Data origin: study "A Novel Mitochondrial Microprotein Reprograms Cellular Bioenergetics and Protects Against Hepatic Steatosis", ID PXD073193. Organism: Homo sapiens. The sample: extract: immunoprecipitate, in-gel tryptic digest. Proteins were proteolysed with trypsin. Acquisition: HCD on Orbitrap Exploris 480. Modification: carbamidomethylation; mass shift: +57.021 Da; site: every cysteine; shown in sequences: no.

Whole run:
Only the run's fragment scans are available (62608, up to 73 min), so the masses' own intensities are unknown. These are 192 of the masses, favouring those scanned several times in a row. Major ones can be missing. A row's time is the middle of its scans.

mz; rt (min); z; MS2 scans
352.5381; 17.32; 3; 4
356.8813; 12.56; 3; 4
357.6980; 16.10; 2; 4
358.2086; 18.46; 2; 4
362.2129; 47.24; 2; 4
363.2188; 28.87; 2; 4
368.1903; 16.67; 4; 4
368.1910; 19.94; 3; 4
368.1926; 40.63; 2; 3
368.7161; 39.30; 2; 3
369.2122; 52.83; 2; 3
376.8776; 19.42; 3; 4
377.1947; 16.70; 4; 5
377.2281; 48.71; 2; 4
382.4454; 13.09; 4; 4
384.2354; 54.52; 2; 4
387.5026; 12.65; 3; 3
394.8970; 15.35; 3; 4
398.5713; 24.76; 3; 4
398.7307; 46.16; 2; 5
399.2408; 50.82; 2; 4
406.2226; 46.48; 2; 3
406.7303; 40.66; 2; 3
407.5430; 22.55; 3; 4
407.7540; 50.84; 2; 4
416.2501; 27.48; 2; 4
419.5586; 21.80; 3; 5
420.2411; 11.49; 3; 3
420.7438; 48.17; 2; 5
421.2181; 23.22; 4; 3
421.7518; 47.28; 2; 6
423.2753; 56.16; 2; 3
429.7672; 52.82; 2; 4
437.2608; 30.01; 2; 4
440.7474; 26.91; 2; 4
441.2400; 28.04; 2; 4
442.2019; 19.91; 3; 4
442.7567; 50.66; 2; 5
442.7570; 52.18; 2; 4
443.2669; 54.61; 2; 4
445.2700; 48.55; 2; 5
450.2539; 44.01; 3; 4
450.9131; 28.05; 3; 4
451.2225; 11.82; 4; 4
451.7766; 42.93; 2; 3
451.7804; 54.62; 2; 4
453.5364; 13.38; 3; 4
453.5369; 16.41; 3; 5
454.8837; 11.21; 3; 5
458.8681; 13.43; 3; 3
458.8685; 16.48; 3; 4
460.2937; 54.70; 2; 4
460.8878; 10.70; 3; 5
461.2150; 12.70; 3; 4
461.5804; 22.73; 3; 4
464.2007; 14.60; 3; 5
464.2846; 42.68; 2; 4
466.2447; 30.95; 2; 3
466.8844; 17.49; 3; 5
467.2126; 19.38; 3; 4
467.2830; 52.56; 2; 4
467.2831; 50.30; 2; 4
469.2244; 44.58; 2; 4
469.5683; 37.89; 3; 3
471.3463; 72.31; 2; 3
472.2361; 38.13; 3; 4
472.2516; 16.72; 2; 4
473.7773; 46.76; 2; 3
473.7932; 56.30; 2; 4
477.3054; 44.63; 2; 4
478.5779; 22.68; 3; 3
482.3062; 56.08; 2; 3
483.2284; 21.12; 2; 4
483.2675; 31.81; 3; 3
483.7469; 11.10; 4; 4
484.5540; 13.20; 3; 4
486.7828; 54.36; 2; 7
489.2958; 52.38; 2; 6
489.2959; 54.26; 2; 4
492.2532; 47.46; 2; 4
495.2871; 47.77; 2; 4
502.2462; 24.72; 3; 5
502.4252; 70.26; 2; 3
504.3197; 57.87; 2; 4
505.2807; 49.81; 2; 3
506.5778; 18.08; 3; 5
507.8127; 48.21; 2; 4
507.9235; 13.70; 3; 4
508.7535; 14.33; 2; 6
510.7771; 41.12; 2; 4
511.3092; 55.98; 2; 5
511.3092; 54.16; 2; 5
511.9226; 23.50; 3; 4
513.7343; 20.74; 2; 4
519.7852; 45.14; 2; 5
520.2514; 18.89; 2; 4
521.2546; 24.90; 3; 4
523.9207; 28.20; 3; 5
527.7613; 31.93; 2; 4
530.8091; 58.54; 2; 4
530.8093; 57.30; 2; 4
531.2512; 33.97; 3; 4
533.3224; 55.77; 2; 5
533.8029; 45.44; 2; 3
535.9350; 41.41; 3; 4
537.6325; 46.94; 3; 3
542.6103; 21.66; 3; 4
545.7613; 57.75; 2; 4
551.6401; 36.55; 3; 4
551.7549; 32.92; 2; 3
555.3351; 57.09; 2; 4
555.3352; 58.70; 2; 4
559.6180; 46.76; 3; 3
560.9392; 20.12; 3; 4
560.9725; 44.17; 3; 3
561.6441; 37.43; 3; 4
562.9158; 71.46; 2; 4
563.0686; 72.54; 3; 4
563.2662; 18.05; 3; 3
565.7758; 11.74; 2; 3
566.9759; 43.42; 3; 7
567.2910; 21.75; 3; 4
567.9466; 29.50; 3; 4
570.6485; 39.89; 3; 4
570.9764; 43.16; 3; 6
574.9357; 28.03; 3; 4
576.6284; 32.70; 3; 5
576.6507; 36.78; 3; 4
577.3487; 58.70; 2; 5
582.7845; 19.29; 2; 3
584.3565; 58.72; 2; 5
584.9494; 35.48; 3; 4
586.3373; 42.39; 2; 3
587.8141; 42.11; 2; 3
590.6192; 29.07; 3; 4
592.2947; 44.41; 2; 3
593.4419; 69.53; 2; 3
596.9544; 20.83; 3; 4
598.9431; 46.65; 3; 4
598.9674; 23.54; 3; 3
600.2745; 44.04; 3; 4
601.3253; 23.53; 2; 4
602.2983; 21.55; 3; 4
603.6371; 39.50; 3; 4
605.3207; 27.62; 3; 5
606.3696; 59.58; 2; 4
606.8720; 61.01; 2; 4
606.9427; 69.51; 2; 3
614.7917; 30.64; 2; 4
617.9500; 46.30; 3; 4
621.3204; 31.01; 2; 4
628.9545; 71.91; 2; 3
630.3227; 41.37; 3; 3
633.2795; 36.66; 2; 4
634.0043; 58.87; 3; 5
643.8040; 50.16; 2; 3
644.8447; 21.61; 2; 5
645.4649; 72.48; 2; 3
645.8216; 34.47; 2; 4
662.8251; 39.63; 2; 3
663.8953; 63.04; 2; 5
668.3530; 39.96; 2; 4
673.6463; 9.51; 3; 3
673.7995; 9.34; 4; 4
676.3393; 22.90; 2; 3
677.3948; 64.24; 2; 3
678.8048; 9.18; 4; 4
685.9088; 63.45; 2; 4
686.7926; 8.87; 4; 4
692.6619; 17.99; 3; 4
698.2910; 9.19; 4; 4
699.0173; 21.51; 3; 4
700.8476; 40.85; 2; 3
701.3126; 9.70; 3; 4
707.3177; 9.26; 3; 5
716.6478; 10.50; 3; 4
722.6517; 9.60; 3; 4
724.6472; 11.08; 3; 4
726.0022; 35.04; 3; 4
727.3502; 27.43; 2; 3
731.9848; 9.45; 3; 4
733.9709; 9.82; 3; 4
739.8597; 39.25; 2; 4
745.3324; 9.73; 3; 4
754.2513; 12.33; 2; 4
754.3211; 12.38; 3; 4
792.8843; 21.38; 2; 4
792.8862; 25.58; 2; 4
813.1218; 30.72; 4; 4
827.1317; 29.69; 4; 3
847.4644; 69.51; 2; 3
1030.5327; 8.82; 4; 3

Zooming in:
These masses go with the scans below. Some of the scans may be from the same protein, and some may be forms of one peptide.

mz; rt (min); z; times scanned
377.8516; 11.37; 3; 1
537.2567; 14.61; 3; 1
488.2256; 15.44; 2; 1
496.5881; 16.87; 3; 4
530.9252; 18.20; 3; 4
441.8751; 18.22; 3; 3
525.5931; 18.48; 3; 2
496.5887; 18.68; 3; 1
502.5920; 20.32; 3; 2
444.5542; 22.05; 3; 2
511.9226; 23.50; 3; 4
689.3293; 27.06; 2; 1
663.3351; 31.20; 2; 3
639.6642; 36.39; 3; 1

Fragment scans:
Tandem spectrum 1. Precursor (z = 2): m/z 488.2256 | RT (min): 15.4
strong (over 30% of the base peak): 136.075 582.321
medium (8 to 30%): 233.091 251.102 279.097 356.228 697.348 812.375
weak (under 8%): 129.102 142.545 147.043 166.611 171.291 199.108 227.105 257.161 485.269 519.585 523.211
Best match: unknown

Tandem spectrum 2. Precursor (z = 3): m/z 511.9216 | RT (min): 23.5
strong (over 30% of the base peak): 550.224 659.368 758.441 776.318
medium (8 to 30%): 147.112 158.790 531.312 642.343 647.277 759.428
Best match: RYDDPEVQK(fo)DIK [strong]
Protein: Stress-70 protein, mitochondrial (HSPA9, P38646)
Ion assignments:
* 550.224 = b4
* 776.318 = b6
* 659.368 = y5
* 758.441 = y6
* 531.312 = y4
* 642.343 = y5-NH3
* 647.277 = b5
* 147.112 = y1

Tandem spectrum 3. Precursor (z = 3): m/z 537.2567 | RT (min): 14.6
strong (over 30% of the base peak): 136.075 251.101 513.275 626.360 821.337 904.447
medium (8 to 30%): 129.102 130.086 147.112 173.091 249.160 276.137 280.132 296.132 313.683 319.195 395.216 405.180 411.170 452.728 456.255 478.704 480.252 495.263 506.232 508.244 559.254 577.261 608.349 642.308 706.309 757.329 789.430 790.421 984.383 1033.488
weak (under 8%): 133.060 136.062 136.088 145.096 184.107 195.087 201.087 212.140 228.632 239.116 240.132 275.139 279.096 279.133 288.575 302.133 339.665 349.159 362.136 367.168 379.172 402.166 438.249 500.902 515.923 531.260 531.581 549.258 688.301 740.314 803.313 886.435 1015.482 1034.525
Best match: M(ox)KETAEN(deam)YLGHTAK [very strong]
Protein: Stress-70 protein, mitochondrial (HSPA9, P38646)
Ion assignments:
* 136.075 = immonium Y
* 626.360 = y6
* 513.275 = y5
* 904.447 = y8
* 251.101 = internal N(deam)Y-CO
* 821.337 = b7
* 577.261 = b5
* 313.683 = y6++
* 319.195 = y3
* 129.102 = y1-H2O
* 789.430 = y7
* 395.216 = y7++
* 452.728 = y8++
* 706.309 = b6
* 456.255 = y4
* 984.383 = b8
* 147.112 = y1
* 495.263 = y5-H2O
* 506.232 = b4
* 411.170 = b7++
* 276.137 = b2
* 757.329 = b7-CH4SO
* 608.349 = y6-H2O
* 405.180 = b3
* 296.132 = internal GHT
* 559.254 = b5-H2O
* 642.308 = b6-CH4SO
* 130.086 = y1-NH3
* 173.091 = internal TA
* 280.132 = b5-H2O++
* 508.244 = y9-H2O++
* 1033.488 = y9
* 279.096 = internal N(deam)Y
* 212.140 = b2-CH4SO
* 367.168 = internal GHTA
* 228.632 = y4++
* 531.260 = prec-H2O+++
* 515.923 = prec-CH4SO+++
* 688.301 = b6-H2O
* 803.313 = b7-H2O
* 145.096 = internal TA-CO
* 1015.482 = y9-H2O
* 531.581 = prec-NH3+++
* 402.166 = b7-H2O++
* 195.087 = internal GH
* 438.249 = y4-H2O
* 886.435 = y8-H2O
* 201.087 = internal AE
* 302.133 = internal ETA

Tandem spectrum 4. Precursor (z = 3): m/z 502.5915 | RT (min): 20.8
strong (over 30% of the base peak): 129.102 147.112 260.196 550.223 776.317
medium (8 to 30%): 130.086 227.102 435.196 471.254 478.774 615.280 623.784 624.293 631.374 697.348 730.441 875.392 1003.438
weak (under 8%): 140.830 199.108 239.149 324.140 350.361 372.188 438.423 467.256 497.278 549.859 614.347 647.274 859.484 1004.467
Compared with scan 2, the neutral mass is about 27.99 Da lighter. Shared peaks include scan 2's b4, b5, b6 and y1. Moved by the same mass: scan 2's y5 to 631.374, y6 to 730.441.
Best match: RYDDPEVQKDIK [very strong]
Protein: Stress-70 protein, mitochondrial (HSPA9, P38646)
Ion assignments:
* 550.223 = b4
* 260.196 = y2
* 129.102 = y1-H2O
* 776.317 = b6
* 147.112 = y1
* 623.784 = b10++
* 478.774 = y8++
* 730.441 = y6
* 631.374 = y5
* 875.392 = b7
* 227.102 = internal PE
* 1003.438 = b8
* 130.086 = y1-NH3
* 435.196 = b3
* 697.348 = internal PEVQKD
* 471.254 = internal VQKD
* 647.274 = b5
* 859.484 = y7
* 614.347 = y5-NH3
* 199.108 = internal PE-CO
* 372.188 = internal QKD
* 324.140 = b5++

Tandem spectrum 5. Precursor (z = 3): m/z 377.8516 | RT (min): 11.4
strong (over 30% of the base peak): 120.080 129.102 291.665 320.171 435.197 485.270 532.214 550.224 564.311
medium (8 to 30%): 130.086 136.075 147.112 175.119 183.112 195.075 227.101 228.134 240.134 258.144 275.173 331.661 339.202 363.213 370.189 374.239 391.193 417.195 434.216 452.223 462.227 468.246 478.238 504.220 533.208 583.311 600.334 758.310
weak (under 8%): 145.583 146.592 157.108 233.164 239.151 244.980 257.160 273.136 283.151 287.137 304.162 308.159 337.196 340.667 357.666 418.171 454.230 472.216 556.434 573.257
Relative to scan 4, the neutral mass is about 374.22 Da lighter. Shared peaks include that scan's b3, b4 and y1. Moved by the same mass, divided by the ion's charge: scan 4's y7 to 485.270 (y4 here), y8++ to 291.665 (y5++ here).
Best match: RYDDPE(-h2o)VQK [weak]; RYDD(-h2o)PEVQK [very weak]
Protein: Stress-70 protein, mitochondrial (HSPA9, P38646)
Ion assignments, taking the likeliest candidate:
* 550.224 = b4
* 435.197 = b3
* 129.102 = y1-H2O
* 485.270 = y4
* 564.311 = y5-H2O
* 320.171 = b2
* 291.665 = y5++
* 532.214 = b4-H2O
* 147.112 = y1
* 258.144 = y2-NH3
* 130.086 = y1-NH3
* 468.246 = y4-NH3
* 374.239 = y3
* 228.134 = internal VQ
* 275.173 = y2
* 758.310 = b6
* 136.075 = immonium Y
* 283.151 = y5-NH3++
* 340.667 = y6-NH3++
* 308.159 = internal PE(-h2o)V
* 257.160 = y2-H2O
* 418.171 = b3-NH3

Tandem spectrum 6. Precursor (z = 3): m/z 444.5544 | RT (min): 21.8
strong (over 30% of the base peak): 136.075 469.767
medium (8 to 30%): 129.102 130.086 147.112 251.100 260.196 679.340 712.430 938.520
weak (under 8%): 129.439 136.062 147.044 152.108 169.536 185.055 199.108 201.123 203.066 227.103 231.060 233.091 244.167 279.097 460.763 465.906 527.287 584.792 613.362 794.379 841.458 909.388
Best match: YDDPEVQKD(-h2o)IK [strong]
Protein: Stress-70 protein, mitochondrial (HSPA9, P38646)
Ion assignments:
* 136.075 = immonium Y
* 469.767 = y8++
* 260.196 = y2
* 147.112 = y1
* 129.102 = y1-H2O
* 679.340 = internal PEVQKD(-h2o)
* 712.430 = y6
* 130.086 = y1-NH3
* 251.100 = a2
* 938.520 = y8
* 279.097 = b2
* 584.792 = y10++
* 460.763 = y8-H2O++
* 227.103 = internal PE
* 613.362 = y5
* 527.287 = y9++
* 199.108 = internal PE-CO
* 203.066 = internal DD-CO
* 231.060 = internal DD

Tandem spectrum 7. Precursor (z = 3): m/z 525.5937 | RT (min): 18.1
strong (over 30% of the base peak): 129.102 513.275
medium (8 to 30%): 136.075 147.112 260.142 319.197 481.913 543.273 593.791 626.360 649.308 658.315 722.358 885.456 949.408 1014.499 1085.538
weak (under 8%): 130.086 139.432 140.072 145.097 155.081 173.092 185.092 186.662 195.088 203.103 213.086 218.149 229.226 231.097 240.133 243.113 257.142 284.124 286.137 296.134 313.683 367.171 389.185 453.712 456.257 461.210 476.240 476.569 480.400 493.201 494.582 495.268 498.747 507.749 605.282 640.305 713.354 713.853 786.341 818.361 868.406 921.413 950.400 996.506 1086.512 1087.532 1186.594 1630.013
Relative to scan 3, the neutral mass is about 34.99 Da lighter. Shared peaks include scan 3's y1, y3, y4, y5, y6 and y6++. Moved by the same mass: that scan's b7 to 786.341, b8 to 949.408.
Best match: MKETAE(-h2o)NYLGHTAK [moderate]
Protein: Stress-70 protein, mitochondrial (HSPA9, P38646), if the peptide is right
Ion assignments:
* 129.102 = y1-H2O
* 513.275 = y5
* 136.075 = immonium Y
* 649.308 = y12-H2O++
* 722.358 = y13++
* 319.197 = y3
* 1085.538 = y10
* 1014.499 = y9
* 481.913 = y13+++
* 626.360 = y6
* 593.791 = y11++
* 147.112 = y1
* 885.456 = y8-H2O
* 658.315 = y12++
* 949.408 = b8
* 543.273 = y10++
* 260.142 = b2
* 456.257 = y4
* 218.149 = y2
* 495.268 = y5-H2O
* 389.185 = b3
* 257.142 = y5++
* 713.853 = y13-NH3++
* 173.092 = internal TA
* 130.086 = y1-NH3
* 507.749 = y9++
* 145.097 = internal TA-CO
* 213.086 = internal ET-H2O
* 296.134 = internal GHT
* 713.354 = y13-H2O++
* 786.341 = b7
* 195.088 = internal GH
* 921.413 = a8
* 313.683 = y6++
* 203.103 = internal ET-CO
* 231.097 = internal ET
* 498.747 = y9-H2O++
* 284.124 = internal TAE(-h2o)
* 243.113 = b2-NH3
* 1186.594 = y11
* 155.081 = internal TA-H2O
* 367.171 = internal GHTA

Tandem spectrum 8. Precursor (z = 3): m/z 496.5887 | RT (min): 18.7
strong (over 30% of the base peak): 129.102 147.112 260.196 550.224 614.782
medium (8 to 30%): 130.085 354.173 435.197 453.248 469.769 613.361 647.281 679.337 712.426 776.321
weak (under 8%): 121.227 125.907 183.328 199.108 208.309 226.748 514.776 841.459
Compared with scan 4, the neutral mass is about 18.01 Da lighter. Shared peaks include scan 4's b3, b4, b5, b6, y1 and y2. Shifted by that mass, divided by the ion's charge: that scan's b10++ to 614.782, y5 to 613.361, y6 to 712.426, y8++ to 469.769.
Best match: RYDDPEVQKD(-h2o)IK [strong]
Protein: Stress-70 protein, mitochondrial (HSPA9, P38646)
Ion assignments:
* 550.224 = b4
* 260.196 = y2
* 614.782 = b10++
* 147.112 = y1
* 129.102 = y1-H2O
* 712.426 = y6
* 776.321 = b6
* 130.085 = y1-NH3
* 435.197 = b3
* 453.248 = internal VQKD(-h2o)
* 469.769 = y8++
* 647.281 = b5
* 354.173 = internal QKD(-h2o)
* 679.337 = internal PEVQKD(-h2o)
* 613.361 = y5

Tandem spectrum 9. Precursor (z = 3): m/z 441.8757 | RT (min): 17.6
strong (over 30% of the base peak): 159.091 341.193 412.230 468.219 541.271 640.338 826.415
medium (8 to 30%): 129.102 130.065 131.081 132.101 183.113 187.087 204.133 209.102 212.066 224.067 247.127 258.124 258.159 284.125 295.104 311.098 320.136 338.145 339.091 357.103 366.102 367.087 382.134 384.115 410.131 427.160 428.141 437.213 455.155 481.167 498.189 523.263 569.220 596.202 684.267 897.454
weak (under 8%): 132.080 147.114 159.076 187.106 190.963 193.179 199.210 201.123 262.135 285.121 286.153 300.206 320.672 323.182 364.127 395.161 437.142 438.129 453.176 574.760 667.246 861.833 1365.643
Best match: ASNGD(-h2o)AWVEAHGK [moderate]; AS(-h2o)NGDAWVEAHGK [very weak]
Protein: Stress-70 protein, mitochondrial (HSPA9, P38646)
Ion assignments, taking the likeliest candidate:
* 159.091 = immonium W
* 640.338 = y6
* 541.271 = y5
* 341.193 = y3
* 412.230 = y4
* 826.415 = y7
* 204.133 = y2
* 523.263 = y5-H2O
* 410.131 = b5-NH3
* 338.145 = internal EAH
* 129.102 = y1-H2O
* 897.454 = y8
* 258.124 = internal AW
* 131.081 = a2
* 498.189 = b6
* 684.267 = b7
* 320.136 = internal EAH-H2O
* 481.167 = b6-NH3
* 437.213 = internal VEAH
* 209.102 = internal AH
* 427.160 = b5
* 258.159 = internal WV-CO
* 286.153 = internal WV
* 262.135 = y5-H2O++
* 320.672 = y6++
* 574.760 = y11-NH3++
* 323.182 = y3-H2O
* 147.114 = y1
* 187.106 = y2-NH3
* 667.246 = b7-NH3
* 159.076 = b2

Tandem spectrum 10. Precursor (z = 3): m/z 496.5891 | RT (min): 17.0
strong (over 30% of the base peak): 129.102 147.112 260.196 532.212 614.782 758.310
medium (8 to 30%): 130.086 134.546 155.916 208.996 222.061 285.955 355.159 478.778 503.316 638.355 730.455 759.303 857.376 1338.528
Best match: RYD(-h2o)DPEVQKDIK [weak]; RYDD(-h2o)PEVQKDIK [weak]
Protein: Stress-70 protein, mitochondrial (HSPA9, P38646)
Ion assignments, taking the likeliest candidate:
* 532.212 = b4
* 260.196 = y2
* 758.310 = b6
* 129.102 = y1-H2O
* 147.112 = y1
* 614.782 = b10++
* 130.086 = y1-NH3
* 503.316 = y4
* 857.376 = b7
* 730.455 = y6
* 478.778 = y8++

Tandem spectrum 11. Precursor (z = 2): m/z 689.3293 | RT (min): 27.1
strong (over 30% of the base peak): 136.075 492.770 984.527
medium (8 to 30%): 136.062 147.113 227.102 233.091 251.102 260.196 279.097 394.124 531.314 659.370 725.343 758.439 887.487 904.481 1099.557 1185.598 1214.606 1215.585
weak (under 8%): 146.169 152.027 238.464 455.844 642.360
Compared with scan 2, this peptide measures about 156.10 Da lighter. The peaks in common include that scan's y1, y4, y5 and y6. Shifted by that mass: scan 2's b4 to 394.124 (b3 here).
Best match: YDDPEVQK(fo)DIK [strong]
Protein: Stress-70 protein, mitochondrial (HSPA9, P38646)
Ion assignments:
* 136.075 = immonium Y
* 492.770 = y8++
* 984.527 = y8
* 394.124 = b3
* 659.370 = y5
* 251.102 = a2
* 279.097 = b2
* 758.439 = y6
* 1099.557 = y9
* 531.314 = y4
* 147.113 = y1
* 887.487 = y7
* 227.102 = internal PE
* 725.343 = internal PEVQK(fo)D
* 260.196 = y2

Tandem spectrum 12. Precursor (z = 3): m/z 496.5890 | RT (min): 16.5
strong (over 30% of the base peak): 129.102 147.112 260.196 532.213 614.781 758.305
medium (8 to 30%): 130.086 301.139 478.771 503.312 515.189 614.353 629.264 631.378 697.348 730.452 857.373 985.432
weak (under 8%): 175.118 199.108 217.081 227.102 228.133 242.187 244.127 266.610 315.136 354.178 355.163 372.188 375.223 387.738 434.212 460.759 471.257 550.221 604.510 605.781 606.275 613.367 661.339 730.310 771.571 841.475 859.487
Best match: RYD(-h2o)DPEVQKDIK [weak]; RYDD(-h2o)PEVQKDIK [weak]
Protein: Stress-70 protein, mitochondrial (HSPA9, P38646)
Ion assignments, taking the likeliest candidate:
* 532.213 = b4
* 260.196 = y2
* 129.102 = y1-H2O
* 614.781 = b10++
* 758.305 = b6
* 147.112 = y1
* 730.452 = y6
* 857.373 = b7
* 130.086 = y1-NH3
* 478.771 = y8++
* 631.378 = y5
* 985.432 = b8
* 515.189 = b4-NH3
* 629.264 = b5
* 697.348 = internal PEVQKD
* 503.312 = y4
* 614.353 = y5-NH3
* 266.610 = b4++
* 730.310 = a6
* 372.188 = internal QKD
* 606.275 = b10-NH3++
* 471.257 = internal VQKD
* 242.187 = y2-H2O
* 315.136 = b5++
* 199.108 = internal PE-CO
* 228.133 = internal VQ
* 227.102 = internal PE
* 605.781 = b10-H2O++
* 841.475 = y7-H2O
* 859.487 = y7
* 613.367 = y5-H2O
* 244.127 = internal KD
* 375.223 = y3

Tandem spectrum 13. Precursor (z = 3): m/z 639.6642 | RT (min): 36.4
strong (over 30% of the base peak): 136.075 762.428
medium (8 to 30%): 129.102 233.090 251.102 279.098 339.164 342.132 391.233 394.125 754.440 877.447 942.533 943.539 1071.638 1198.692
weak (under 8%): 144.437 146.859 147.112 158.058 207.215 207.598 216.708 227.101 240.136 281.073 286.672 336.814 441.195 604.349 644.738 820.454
Relative to scan 6, the neutral mass is about 585.33 Da heavier. The peaks in common include that scan's b2 and y1. Moved by the same mass, divided by the ion's charge: that scan's y5 to 1198.692 (y10 here), y8++ to 762.428 (y13++ here), y10++ to 877.447 (y15++ here).
Best match: YDDPEVQKD(-h2o)IKNVPFK [strong]
Protein: Stress-70 protein, mitochondrial (HSPA9, P38646)
Ion assignments:
* 136.075 = immonium Y
* 762.428 = y13++
* 391.233 = y3
* 251.102 = a2
* 943.539 = y8 M+1
* 942.533 = y8
* 279.098 = b2
* 394.125 = b3
* 877.447 = y15++
* 129.102 = y1-H2O
* 1198.692 = y10
* 227.101 = internal PE
* 441.195 = internal DPEV
* 147.112 = y1
* 604.349 = y5

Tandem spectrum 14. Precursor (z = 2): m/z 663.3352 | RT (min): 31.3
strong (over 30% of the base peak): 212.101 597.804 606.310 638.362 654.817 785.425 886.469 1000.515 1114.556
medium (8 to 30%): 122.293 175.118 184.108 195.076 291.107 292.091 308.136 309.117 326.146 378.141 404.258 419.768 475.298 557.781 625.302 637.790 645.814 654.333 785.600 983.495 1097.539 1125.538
Best match: NPNNTFYATKR [very strong]
Protein: Stress-70 protein, mitochondrial (HSPA9, P38646)
Ion assignments:
* 606.310 = y10++
* 1000.515 = y8
* 1114.556 = y9
* 212.101 = b2
* 785.425 = y6
* 654.817 = prec-NH3++
* 886.469 = y7
* 638.362 = y5
* 597.804 = y10-NH3++
* 175.118 = y1
* 184.108 = a2
* 557.781 = y9++
* 654.333 = prec-H2O++
* 1097.539 = y9-NH3
* 309.117 = b3-NH3
* 983.495 = y8-NH3
* 475.298 = y4
* 404.258 = y3
* 195.076 = b2-NH3
* 326.146 = b3
* 308.136 = b3-H2O

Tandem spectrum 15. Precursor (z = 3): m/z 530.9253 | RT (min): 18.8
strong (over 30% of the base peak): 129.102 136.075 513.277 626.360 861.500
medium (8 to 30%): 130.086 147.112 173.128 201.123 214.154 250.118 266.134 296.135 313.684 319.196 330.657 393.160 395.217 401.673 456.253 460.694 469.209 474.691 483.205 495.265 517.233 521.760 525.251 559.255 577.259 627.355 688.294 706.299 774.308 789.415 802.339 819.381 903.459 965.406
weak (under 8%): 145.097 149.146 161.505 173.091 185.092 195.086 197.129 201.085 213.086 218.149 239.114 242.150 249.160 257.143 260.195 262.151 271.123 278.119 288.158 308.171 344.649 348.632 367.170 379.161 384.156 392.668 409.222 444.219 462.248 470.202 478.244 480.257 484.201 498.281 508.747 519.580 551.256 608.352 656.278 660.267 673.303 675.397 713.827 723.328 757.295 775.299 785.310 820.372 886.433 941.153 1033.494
Best match: M(ox)KE(-h2o)TAENYLGHTAK [very weak]; M(ox)KET(-h2o)AENYLGHTAK [very weak]; M(ox)KETAE(-h2o)NYLGHTAK [very weak]
Protein: Stress-70 protein, mitochondrial (HSPA9, P38646)
Ion assignments, taking the likeliest candidate:
* 513.277 = y5
* 136.075 = immonium Y
* 626.360 = y6
* 129.102 = y1-H2O
* 789.415 = y7
* 319.196 = y3
* 688.294 = b6
* 401.673 = b7++
* 495.265 = y5-H2O
* 147.112 = y1
* 483.205 = b8++
* 296.135 = internal GHT
* 393.160 = b7-NH3++
* 201.123 = y2-NH3
* 802.339 = b7
* 313.684 = y6++
* 474.691 = b8-NH3++
* 903.459 = y8
* 965.406 = b8
* 130.086 = y1-NH3
* 395.217 = y7++
* 456.253 = y4
* 525.251 = prec-NH3+++
* 559.255 = b5
* 195.086 = internal GH
* 785.310 = b7-NH3
* 470.202 = b4-H2O
* 608.352 = y6-H2O
* 173.091 = internal TA
* 218.149 = y2
* 308.171 = internal LGH
* 886.433 = y8-NH3
* 239.114 = internal HT
* 257.143 = y5++
* 201.085 = internal AE
* 145.097 = internal TA-CO
* 392.668 = b7-H2O++
* 367.170 = internal GHTA
* 713.827 = b13-H2O++
* 344.649 = b6++
* 185.092 = internal E(-h2o)T-CO
* 213.086 = internal E(-h2o)T
* 271.123 = b5-H2O++

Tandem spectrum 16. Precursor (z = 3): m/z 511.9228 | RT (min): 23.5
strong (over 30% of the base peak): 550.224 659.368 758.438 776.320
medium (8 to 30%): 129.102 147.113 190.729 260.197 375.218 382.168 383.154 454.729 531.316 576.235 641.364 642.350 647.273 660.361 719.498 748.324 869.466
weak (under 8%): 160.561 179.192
Same precursor as scan 2 and at about the same time. Recurring here: scan 2's b4, b5, b6, y1, y4, y5 and y6.
Best match: RYDDPEVQK(fo)DIK [strong]
Protein: Stress-70 protein, mitochondrial (HSPA9, P38646)
Ion assignments:
* 550.224 = b4
* 776.320 = b6
* 758.438 = y6
* 659.368 = y5
* 260.197 = y2
* 642.350 = y5-NH3
* 129.102 = y1-H2O
* 147.113 = y1
* 647.273 = b5
* 531.316 = y4
* 748.324 = a6
* 641.364 = y5-H2O
* 869.466 = y7-H2O
* 375.218 = y3

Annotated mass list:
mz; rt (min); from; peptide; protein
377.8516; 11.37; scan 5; RYDDPE(-h2o)VQK (site uncertain); HSPA9
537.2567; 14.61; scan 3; M(ox)KETAEN(deam)YLGHTAK; HSPA9
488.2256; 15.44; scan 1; not assigned; -
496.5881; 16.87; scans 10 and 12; RYD(-h2o)DPEVQKDIK (site uncertain); HSPA9
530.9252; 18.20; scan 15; M(ox)KE(-h2o)TAENYLGHTAK (site uncertain); HSPA9
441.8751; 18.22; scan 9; ASNGD(-h2o)AWVEAHGK (site uncertain); HSPA9
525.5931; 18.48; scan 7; MKETAE(-h2o)NYLGHTAK (uncertain); HSPA9, if the peptide is right
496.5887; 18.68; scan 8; RYDDPEVQKD(-h2o)IK; HSPA9
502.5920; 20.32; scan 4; RYDDPEVQKDIK; HSPA9
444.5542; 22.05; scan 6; YDDPEVQKD(-h2o)IK; HSPA9
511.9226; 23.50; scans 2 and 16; RYDDPEVQK(fo)DIK; HSPA9
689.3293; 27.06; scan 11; YDDPEVQK(fo)DIK; HSPA9
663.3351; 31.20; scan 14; NPNNTFYATKR; HSPA9
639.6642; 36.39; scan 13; YDDPEVQKD(-h2o)IKNVPFK; HSPA9

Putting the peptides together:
- Scans 2, 3, 4, 5, 6, 8, 9, 10, 11, 12, 13, 14, 15 and 16: 7 peptides of Stress-70 protein, mitochondrial (HSPA9, P38646). These scans cover residues 112-122, 127-143, 147-159 and 174-187 of its 679 residues. Scan 7 may belong here too.